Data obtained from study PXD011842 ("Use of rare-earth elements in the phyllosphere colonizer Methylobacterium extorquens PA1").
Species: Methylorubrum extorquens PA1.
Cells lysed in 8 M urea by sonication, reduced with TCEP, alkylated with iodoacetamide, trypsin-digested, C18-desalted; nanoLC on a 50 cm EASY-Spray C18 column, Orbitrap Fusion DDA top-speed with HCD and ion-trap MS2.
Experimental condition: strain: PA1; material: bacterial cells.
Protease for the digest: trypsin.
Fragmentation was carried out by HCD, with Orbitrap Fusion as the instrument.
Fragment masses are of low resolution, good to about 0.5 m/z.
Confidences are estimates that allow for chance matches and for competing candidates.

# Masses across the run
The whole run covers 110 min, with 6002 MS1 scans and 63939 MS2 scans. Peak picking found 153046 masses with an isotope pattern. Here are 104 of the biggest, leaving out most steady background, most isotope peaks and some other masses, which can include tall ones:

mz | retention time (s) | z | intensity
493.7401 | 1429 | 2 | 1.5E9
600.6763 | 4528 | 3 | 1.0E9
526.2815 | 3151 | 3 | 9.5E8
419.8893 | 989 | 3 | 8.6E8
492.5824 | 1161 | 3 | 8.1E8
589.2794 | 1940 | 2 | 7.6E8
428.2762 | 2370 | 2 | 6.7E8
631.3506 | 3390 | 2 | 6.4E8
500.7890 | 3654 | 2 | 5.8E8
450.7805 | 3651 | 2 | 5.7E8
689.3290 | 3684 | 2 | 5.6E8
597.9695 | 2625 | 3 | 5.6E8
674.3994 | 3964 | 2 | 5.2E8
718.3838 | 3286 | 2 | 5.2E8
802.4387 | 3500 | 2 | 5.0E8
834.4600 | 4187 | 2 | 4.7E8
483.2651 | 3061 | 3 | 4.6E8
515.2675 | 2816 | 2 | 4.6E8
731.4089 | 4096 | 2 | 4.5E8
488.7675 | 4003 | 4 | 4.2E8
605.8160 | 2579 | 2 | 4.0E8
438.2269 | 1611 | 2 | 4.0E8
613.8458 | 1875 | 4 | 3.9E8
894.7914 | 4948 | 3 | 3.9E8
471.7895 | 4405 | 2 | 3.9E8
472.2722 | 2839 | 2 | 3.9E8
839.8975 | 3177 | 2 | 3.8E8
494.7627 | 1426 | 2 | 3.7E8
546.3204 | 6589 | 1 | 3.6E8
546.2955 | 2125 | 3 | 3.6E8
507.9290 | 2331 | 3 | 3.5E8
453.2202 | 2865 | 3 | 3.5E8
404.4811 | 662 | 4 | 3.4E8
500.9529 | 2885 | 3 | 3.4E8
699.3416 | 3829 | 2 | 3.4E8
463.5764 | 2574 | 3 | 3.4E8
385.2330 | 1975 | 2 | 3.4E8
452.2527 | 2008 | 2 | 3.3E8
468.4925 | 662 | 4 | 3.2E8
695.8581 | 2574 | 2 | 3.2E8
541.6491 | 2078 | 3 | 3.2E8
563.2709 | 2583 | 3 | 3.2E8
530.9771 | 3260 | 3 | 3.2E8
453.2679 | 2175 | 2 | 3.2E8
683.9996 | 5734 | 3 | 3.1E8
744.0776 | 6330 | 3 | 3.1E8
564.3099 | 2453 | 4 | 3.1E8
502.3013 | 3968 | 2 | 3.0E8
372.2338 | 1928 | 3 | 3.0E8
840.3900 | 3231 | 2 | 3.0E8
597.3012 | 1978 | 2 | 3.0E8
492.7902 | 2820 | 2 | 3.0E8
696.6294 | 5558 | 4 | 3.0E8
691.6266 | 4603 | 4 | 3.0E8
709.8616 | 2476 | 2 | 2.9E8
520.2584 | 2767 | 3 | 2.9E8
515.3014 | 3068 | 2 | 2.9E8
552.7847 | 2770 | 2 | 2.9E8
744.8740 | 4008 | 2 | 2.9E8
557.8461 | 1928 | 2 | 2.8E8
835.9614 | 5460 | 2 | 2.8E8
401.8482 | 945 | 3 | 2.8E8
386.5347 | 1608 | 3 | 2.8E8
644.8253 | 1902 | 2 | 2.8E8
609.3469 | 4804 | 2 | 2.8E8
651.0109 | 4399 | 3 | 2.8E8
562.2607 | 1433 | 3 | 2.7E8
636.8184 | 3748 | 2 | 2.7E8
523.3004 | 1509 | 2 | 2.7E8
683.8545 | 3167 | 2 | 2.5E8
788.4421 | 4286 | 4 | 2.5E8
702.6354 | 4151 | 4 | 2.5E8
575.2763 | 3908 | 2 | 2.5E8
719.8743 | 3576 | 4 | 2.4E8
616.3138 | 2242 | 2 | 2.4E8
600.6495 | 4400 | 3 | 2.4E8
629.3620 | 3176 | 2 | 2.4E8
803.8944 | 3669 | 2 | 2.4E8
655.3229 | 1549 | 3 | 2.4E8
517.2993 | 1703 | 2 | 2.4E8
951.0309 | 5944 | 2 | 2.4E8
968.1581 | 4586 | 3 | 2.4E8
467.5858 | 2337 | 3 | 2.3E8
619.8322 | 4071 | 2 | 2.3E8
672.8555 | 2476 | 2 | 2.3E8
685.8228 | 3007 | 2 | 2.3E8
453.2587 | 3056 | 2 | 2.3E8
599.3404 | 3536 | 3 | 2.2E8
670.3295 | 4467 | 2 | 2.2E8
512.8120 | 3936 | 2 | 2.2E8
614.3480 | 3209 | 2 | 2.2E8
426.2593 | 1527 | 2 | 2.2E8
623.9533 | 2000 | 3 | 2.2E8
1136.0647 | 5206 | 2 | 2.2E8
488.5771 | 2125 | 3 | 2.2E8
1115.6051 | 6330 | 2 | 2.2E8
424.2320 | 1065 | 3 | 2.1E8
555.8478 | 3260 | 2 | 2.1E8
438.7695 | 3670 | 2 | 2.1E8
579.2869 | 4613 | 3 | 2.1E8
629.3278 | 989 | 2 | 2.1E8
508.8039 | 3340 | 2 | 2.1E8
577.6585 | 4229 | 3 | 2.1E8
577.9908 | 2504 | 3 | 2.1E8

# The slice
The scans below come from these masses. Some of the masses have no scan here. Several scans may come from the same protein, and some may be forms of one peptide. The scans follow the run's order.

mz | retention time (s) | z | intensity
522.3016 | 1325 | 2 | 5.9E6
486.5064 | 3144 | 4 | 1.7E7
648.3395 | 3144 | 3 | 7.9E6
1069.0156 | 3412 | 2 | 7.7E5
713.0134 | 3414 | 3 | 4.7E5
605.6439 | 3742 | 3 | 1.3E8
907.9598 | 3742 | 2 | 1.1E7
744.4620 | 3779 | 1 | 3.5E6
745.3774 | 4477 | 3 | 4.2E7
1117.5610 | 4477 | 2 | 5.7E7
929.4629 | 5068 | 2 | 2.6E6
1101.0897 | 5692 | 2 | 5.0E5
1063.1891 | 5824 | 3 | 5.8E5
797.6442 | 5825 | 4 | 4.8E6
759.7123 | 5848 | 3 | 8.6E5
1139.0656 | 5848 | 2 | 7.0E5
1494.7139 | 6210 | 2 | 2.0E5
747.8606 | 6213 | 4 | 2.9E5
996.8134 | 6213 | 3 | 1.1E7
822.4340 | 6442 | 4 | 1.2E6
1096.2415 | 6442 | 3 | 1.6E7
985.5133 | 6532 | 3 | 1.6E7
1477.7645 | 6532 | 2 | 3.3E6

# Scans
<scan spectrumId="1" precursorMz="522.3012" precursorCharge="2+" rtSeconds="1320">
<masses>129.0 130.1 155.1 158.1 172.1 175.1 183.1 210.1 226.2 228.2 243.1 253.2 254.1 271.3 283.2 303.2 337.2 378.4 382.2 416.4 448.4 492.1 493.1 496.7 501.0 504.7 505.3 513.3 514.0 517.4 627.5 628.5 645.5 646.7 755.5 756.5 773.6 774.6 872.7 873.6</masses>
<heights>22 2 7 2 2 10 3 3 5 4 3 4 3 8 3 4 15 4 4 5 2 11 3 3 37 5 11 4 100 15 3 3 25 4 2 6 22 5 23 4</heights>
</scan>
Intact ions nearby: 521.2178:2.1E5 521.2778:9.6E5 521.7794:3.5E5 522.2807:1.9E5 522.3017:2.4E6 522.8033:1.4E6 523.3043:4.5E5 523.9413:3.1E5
Ion assignments:
y1 +R 175.1
y2 +Q 303.2
y3 +L 416.4
y4 +T 517.4
y5 +Q 645.5
y6 +Q 773.6
y7 +V 872.7
b1 +(+43.01)-K 172.1
b2 +V 271.3
y1-NH3 158.1
y5-H2O 627.5
y6-H2O 755.5
y6-NH3 756.5
b2-H2O 253.2
b3-NH3 382.2
a2 243.1
y5 isotope 646.7
y6 isotope 774.6
y7 isotope 873.6
Best hit: (+43.01)-KVQQTLQR (probable, 90%)

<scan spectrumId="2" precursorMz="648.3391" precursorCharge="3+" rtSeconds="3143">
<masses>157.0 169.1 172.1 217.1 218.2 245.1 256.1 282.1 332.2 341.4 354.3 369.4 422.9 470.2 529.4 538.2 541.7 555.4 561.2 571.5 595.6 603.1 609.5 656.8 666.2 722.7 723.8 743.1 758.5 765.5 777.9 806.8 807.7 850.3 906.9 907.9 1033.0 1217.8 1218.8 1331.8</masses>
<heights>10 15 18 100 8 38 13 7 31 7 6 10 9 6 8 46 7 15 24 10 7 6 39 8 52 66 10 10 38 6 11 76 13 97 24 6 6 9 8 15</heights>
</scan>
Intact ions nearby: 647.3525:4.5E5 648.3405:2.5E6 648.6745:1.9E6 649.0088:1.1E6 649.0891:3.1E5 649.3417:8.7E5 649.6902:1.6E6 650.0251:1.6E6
Ion assignments:
y10 1217.8
y10++ 609.5
y11++ +L 666.2
y12++ +I 722.7
y14++ +PA 806.8
y14+++ 538.2
y15++ +S 850.3
y16++ +L 906.9
b2 +ML 245.1
b3 +S 332.2
y11-H2O++ 656.8
y15-H2O+++ 561.2
a2 217.1
y10 isotope 1218.8
Best hit: MLSPAILGEEHYEVARK (probable, 90%)

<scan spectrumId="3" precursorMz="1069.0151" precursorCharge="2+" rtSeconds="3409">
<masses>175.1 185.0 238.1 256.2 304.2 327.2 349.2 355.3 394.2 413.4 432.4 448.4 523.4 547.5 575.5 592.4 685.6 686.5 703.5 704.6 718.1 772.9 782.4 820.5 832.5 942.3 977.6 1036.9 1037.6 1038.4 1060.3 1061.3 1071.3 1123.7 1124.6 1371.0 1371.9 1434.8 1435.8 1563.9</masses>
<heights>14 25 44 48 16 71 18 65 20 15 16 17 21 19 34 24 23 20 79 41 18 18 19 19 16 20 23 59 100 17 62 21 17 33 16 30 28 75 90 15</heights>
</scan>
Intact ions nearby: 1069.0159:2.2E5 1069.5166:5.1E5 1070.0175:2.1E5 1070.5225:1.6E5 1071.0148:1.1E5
Ion assignments:
y1 +R 175.1
y2 +E 304.2
y3 +Q 432.4
y7 820.5
y9 +TD 1036.9
y10 +S 1123.7
y13 +PTL 1434.8
y13++ 718.1
b2 +PS 185.0
b3 +A 256.2
b4 +V 355.3
b6 +GY 575.5
b7 +Q 703.5
b3-H2O 238.1
b5-H2O 394.2
b7-H2O 685.6
a6 547.5
p-H2O++ 1060.3
b7 isotope 704.6
y10 isotope 1124.6
Best hit: PSAVGYQPTLSTDM(+15.99)GALQER (secure, 99%)

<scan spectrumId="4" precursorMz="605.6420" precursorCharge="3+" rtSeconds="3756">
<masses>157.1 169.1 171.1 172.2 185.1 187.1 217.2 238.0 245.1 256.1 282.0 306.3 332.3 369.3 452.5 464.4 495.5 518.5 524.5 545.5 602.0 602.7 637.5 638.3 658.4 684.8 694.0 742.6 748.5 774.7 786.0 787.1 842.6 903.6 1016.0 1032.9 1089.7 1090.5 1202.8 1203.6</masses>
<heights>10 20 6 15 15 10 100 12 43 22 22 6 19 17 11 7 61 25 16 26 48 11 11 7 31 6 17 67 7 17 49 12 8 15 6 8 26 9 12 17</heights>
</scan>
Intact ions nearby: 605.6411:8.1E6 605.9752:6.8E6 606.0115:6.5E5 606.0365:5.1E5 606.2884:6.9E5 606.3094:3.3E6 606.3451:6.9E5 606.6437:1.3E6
Compared with scan 2, the neutral mass is about 128.09 Da lighter. Shared peaks include that scan's b2 and b3. Moved by the same mass, divided by the ion's charge: scan 2's y10 to 1089.7 (y9 here), y10++ to 545.5 (y9++ here), y11++ to 602.0 (y10++ here), y12++ to 658.4 (y11++ here), y14++ to 742.6 (y13++ here).
Ion assignments:
y4++ 238.0
y5 +Y 637.5
y6 +H 774.7
y7 +E 903.6
y7++ 452.5
y9 +GE 1089.7
y9++ 545.5
y10 +L 1202.8
y10++ 602.0
y11++ +I 658.4
y12++ +A 694.0
y13++ +P 742.6
y13+++ 495.5
y14+++ +S 524.5
y15++ +L 842.6
b2 +ML 245.1
b3 +S 332.3
a2 217.2
y9 isotope 1090.5
Best hit: MLSPAILGEEHYEVAR (secure, 99%)

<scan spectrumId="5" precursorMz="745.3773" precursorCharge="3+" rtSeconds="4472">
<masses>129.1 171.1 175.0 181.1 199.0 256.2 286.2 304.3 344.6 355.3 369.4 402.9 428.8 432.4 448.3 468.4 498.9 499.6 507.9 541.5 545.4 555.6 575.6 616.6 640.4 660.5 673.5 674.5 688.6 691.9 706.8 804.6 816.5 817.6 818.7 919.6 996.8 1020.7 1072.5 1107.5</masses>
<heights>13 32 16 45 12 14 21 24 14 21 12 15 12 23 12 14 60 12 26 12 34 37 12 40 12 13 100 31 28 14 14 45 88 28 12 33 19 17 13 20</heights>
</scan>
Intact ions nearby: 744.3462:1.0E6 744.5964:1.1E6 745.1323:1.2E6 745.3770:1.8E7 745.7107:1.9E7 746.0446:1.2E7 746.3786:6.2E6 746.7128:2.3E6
Ion assignments:
y2 +ER 304.3
y3 +Q 432.4
y4 +L 545.4
y5 +A 616.6
y6 +G 673.5
y7 +M 804.6
y7++ 402.9
y8 +D 919.6
y9 +T 1020.7
y10 +S 1107.5
b4 369.4
b5 +V 468.4
b7 +GY 688.6
b8 +Q 816.5
b10++ +PT 507.9
b10-H2O++ 498.9
b11-H2O++ 555.6
a7 660.5
y6 isotope 674.5
b8 isotope 817.6
Best hit: IPSAVGYQPTLSTDMGALQER (secure, 99%)

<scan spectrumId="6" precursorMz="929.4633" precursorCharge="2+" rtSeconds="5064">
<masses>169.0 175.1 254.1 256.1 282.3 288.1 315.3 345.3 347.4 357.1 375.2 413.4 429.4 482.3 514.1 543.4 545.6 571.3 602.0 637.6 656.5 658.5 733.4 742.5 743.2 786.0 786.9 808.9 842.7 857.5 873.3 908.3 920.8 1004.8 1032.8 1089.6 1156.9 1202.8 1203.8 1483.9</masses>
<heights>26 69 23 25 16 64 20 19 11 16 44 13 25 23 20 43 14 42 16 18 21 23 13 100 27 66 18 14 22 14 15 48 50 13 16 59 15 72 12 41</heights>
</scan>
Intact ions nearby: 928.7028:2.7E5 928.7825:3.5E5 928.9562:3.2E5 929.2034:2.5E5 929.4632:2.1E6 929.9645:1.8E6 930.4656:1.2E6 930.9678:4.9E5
Relative to scan 4, the neutral mass is about 43.01 Da heavier. Shared peaks include that scan's y5, y9, y9++, y10, y10++, y11++ and y13++. Shifted by that mass: scan 4's b2 to 288.1, b3 to 375.2.
Ion assignments:
y3 +VAR 345.3
y5 +YE 637.6
y8 +EEH 1032.8
y9 +G 1089.6
y9++ 545.6
y10 +L 1202.8
y10++ 602.0
y11++ +I 658.5
y13 +PA 1483.9
y13++ 742.5
y14++ +S 786.0
b2 +(+43.01)-ML 288.1
b3 +S 375.2
b5 +PA 543.4
b6 +I 656.5
b3-H2O 357.1
a3 347.4
b1 or y1 175.1
y15++ or b15++ 842.7
p-H2O++ 920.8
Best hit: (+43.01)-MLSPAILGEEHYEVAR (probable, 90%)

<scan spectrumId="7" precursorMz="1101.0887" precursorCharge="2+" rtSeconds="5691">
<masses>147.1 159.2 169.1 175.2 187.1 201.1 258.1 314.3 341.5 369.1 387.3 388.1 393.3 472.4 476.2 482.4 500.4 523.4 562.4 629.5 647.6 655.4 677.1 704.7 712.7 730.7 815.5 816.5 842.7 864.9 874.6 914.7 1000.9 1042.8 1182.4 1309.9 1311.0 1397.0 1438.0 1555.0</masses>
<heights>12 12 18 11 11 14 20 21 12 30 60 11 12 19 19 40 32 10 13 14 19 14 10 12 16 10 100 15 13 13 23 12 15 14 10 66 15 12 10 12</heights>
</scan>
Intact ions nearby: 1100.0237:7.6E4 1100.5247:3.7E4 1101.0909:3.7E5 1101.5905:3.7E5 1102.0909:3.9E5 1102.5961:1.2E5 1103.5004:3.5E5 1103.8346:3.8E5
Ion assignments:
y1 +K 147.1
y4 +DTI 476.2
y7 +PLE 815.5
y8 +V 914.7
y9 +Q 1042.8
y12 +PGI 1309.9
y12++ 655.4
y13 +S 1397.0
y15 +TG 1555.0
b2 +SV 187.1
b3 +A 258.1
b4 +E 387.3
b5 +I 500.4
b6 +F 647.6
y16-H2O++ 842.7
b2-H2O 169.1
b4-H2O 369.1
b5-H2O 482.4
b6-H2O 629.5
b9-H2O 874.6
a2 159.2
a5 472.4
b4 isotope 388.1
y7 isotope 816.5
y12 isotope 1311.0
Best hit: SVAEIFTGSPGIQVPLEDTIK (secure, 99%)

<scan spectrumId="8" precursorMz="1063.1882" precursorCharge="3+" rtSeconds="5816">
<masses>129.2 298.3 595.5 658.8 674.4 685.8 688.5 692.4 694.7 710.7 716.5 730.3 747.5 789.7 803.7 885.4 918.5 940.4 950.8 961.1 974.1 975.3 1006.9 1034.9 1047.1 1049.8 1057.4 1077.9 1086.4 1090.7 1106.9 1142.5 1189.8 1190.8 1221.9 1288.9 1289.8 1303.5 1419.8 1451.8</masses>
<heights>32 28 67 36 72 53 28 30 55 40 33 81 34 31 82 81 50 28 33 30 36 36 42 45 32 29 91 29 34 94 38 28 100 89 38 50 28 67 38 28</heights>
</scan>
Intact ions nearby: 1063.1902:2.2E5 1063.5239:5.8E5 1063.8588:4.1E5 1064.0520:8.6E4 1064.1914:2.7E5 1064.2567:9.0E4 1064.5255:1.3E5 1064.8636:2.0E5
Ion assignments:
y6 674.4
y7 +D 789.7
y8 +E 918.5
y11 +GTI 1189.8
y12 +V 1288.9
y13 +M 1419.8
y13++ 710.7
y19++ 1049.8
y27+++ 1006.9
b7 747.5
b10 +DDL 1090.7
b13++ +PEA 694.7
b14++ +A 730.3
b15++ +F 803.7
b16++ +Y 885.4
b17++ +M 950.8
y1-H2O 129.2
p-H2O+++ 1057.4
y11 isotope 1190.8
y12 isotope 1289.8
Best hit: GLVEGKYDDLPEAAFYMVGTIEDAQEKAK (probable, 90%)

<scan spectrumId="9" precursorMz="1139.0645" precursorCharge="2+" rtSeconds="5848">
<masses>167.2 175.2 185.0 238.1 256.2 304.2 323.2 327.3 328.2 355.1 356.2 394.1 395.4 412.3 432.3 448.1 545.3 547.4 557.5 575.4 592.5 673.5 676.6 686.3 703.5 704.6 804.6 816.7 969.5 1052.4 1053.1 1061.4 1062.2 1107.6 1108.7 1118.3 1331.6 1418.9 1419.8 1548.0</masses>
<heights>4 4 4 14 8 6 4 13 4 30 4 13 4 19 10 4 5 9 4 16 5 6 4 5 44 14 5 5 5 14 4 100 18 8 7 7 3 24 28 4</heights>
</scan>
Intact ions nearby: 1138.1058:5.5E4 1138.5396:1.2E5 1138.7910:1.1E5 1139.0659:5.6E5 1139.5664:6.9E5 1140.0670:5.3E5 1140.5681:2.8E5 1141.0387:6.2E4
Relative to scan 5, this peptide measures about 43.00 Da heavier. Shared peaks include that scan's y2, y3, y4, y6, y7 and y10. Moved by the same mass: scan 5's b4 to 412.3.
Ion assignments:
y1 +R 175.2
y2 +E 304.2
y3 +Q 432.3
y4 +L 545.3
y6 +GA 673.5
y7 +M 804.6
y10 +STD 1107.6
y13 +PTL 1418.9
y20++ 1061.4
b4 412.3
b3-H2O 323.2
b4-H2O 394.1
a7 703.5
Best hit: (+43.01)-IPSAVGYQPTLSTDMGALQER (probable, 90%)

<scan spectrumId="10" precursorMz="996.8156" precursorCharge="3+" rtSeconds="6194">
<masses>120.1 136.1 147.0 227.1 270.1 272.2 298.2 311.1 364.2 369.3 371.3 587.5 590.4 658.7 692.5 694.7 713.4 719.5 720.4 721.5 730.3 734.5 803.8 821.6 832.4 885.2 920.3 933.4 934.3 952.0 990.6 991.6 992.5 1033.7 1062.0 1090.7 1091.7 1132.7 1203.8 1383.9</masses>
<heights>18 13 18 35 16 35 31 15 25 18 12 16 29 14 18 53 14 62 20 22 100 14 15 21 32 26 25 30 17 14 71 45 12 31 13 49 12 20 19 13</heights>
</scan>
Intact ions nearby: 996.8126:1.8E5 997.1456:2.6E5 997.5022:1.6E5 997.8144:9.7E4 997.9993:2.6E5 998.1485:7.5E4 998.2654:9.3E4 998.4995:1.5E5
Compared with scan 8, this peptide measures about 199.12 Da lighter. Recurring here: scan 8's b10, b13++, b14++, b15++ and b16++. Moved by the same mass: that scan's y7 to 590.4 (y5 here), y8 to 719.5 (y6 here), y11 to 990.6 (y9 here).
Ion assignments:
y1 +K 147.0
y5 590.4
y6 +E 719.5
y7 +I 832.4
y8 +T 933.4
y9 +G 990.6
y12 +YMV 1383.9
y12++ 692.5
b3 +GLV 270.1
b10 1090.7
b13++ +PEA 694.7
b14++ +A 730.3
b15++ +F 803.8
b16++ +Y 885.2
a4 371.3
Imm-F 120.1
Imm-Y 136.1
y6 isotope 720.4
y8 isotope 934.3
y9 isotope 991.6
b10 isotope 1091.7
Best hit: GLVEGKYDDLPEAAFYMVGTIEDAQEK (secure, 99%)

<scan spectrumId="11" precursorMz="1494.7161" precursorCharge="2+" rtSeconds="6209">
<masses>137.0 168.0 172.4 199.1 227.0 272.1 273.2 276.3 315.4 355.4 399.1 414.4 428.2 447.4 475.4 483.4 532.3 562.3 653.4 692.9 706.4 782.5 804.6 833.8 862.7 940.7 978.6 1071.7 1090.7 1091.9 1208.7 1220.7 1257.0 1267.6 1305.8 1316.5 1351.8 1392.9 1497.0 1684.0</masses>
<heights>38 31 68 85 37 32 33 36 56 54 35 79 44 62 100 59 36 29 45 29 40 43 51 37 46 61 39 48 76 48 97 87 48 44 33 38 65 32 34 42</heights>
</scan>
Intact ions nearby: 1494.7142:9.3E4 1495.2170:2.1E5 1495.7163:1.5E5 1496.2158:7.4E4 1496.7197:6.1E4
Against scan 8, this peptide measures about 199.13 Da lighter. Recurring here: that scan's b10. Moved by the same mass: scan 8's y6 to 475.4 (y4 here), y13 to 1220.7 (y11 here).
Ion assignments:
y2 +EK 276.3
y4 +AQ 475.4
y11 1220.7
b4 399.1
b8 862.7
b10 +DL 1090.7
b12 +PE 1316.5
Best hit: GLVEGKYDDLPEAAFYMVGTIEDAQEK (probable, 90%)

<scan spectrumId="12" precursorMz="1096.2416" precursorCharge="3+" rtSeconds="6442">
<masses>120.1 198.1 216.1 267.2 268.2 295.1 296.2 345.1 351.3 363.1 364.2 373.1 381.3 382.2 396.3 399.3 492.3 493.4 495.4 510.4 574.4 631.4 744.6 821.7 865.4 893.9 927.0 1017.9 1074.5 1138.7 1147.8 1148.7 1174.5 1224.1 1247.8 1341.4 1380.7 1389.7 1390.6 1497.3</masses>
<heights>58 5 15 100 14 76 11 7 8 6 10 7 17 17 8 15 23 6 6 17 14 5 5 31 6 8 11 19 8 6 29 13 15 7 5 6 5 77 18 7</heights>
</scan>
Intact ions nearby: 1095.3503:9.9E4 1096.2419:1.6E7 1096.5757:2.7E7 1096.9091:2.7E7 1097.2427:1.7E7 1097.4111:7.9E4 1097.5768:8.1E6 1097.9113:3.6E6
Ion assignments:
y3 +GFK 351.3
y10 1147.8
y13++ +IQV 744.6
y15++ +PG 821.7
y16++ +S 865.4
y17++ +G 893.9
y19++ +FT 1017.9
y20++ +I 1074.5
y21++ +E 1138.7
y22++ +A 1174.5
y23++ +V 1224.1
y26++ +PFS 1389.7
y26+++ 927.0
b2 +FF 295.1
b4 +SQ 510.4
b3-H2O 364.2
b4-H2O 492.3
a2 267.2
y5-H2O or y10++ 574.4
Imm-F 120.1
b4-H2O isotope 493.4
y10 isotope 1148.7
Best hit: FFSQPFSVAEIFTGSPGIQVPLEDTIKGFK (secure, 99%)

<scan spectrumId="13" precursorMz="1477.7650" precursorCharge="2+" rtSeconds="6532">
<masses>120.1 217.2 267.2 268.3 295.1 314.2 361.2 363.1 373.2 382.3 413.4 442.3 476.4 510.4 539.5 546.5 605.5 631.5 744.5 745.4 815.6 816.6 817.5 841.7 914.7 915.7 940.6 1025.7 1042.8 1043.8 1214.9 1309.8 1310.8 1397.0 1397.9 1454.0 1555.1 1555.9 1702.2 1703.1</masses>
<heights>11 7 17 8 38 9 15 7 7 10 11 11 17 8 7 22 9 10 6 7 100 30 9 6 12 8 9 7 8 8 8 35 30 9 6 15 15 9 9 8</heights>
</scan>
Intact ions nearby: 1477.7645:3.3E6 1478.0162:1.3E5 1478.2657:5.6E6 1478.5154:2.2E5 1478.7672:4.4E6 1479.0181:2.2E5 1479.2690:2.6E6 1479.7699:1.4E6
Against scan 12, the neutral mass is about 332.19 Da lighter. Recurring here: that scan's b2 and b4. Moved by the same mass: that scan's y10 to 815.6 (y7 here).
Ion assignments:
y3 +TIK 361.2
y4 +D 476.4
y5 +E 605.5
y7 +PL 815.6
y8 +V 914.7
y9 +Q 1042.8
y12 +PGI 1309.8
y13 +S 1397.0
y14 +G 1454.0
y15 +T 1555.1
y16 +F 1702.2
b2 +FF 295.1
b3 +S 382.3
b4 +Q 510.4
b7 +PFS 841.7
b8 +V 940.6
y9-NH3 1025.7
a2 267.2
y7 isotope 816.6
y8 isotope 915.7
y12 isotope 1310.8
y13 isotope 1397.9
y15 isotope 1555.9
y16 isotope 1703.1
Best hit: FFSQPFSVAEIFTGSPGIQVPLEDTIK (secure, 99%)

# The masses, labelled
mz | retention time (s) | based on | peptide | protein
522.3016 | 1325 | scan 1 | (+43.01)-KVQQTLQR | atpD
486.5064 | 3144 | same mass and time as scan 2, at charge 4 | MLSPAILGEEHYEVARK | atpD
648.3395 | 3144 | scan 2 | MLSPAILGEEHYEVARK | atpD
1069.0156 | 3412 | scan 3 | PSAVGYQPTLSTDM(+15.99)GALQER | atpD
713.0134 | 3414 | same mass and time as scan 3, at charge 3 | PSAVGYQPTLSTDM(+15.99)GALQER | atpD
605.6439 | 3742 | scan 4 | MLSPAILGEEHYEVAR | atpD
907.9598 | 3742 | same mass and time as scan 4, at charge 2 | MLSPAILGEEHYEVAR | atpD
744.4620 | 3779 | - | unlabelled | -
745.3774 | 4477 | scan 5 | IPSAVGYQPTLSTDMGALQER | atpD
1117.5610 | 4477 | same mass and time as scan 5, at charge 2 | IPSAVGYQPTLSTDMGALQER | atpD
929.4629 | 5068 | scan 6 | (+43.01)-MLSPAILGEEHYEVAR | atpD
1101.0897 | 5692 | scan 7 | SVAEIFTGSPGIQVPLEDTIK | atpD
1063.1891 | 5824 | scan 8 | GLVEGKYDDLPEAAFYMVGTIEDAQEKAK | atpD
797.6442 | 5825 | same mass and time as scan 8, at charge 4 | GLVEGKYDDLPEAAFYMVGTIEDAQEKAK | atpD
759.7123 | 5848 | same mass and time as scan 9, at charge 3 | (+43.01)-IPSAVGYQPTLSTDMGALQER | atpD
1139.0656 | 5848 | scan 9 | (+43.01)-IPSAVGYQPTLSTDMGALQER | atpD
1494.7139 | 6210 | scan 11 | GLVEGKYDDLPEAAFYMVGTIEDAQEK | atpD
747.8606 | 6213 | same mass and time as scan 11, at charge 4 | GLVEGKYDDLPEAAFYMVGTIEDAQEK | atpD
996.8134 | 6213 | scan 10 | GLVEGKYDDLPEAAFYMVGTIEDAQEK | atpD
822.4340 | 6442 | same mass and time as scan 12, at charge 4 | FFSQPFSVAEIFTGSPGIQVPLEDTIKGFK | atpD
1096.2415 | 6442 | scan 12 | FFSQPFSVAEIFTGSPGIQVPLEDTIKGFK | atpD
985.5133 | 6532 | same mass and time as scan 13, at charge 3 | FFSQPFSVAEIFTGSPGIQVPLEDTIK | atpD
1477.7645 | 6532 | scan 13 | FFSQPFSVAEIFTGSPGIQVPLEDTIK | atpD

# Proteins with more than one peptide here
- Scans 1, 2, 3, 4, 5, 6, 7, 8, 9, 10, 11, 12 and 13: 10 peptides of ATP synthase subunit beta (atpD, A0A1S1P256, Methylorubrum extorquens). These scans cover residues 284-304, 366-389 and 422-480 of its 485 residues.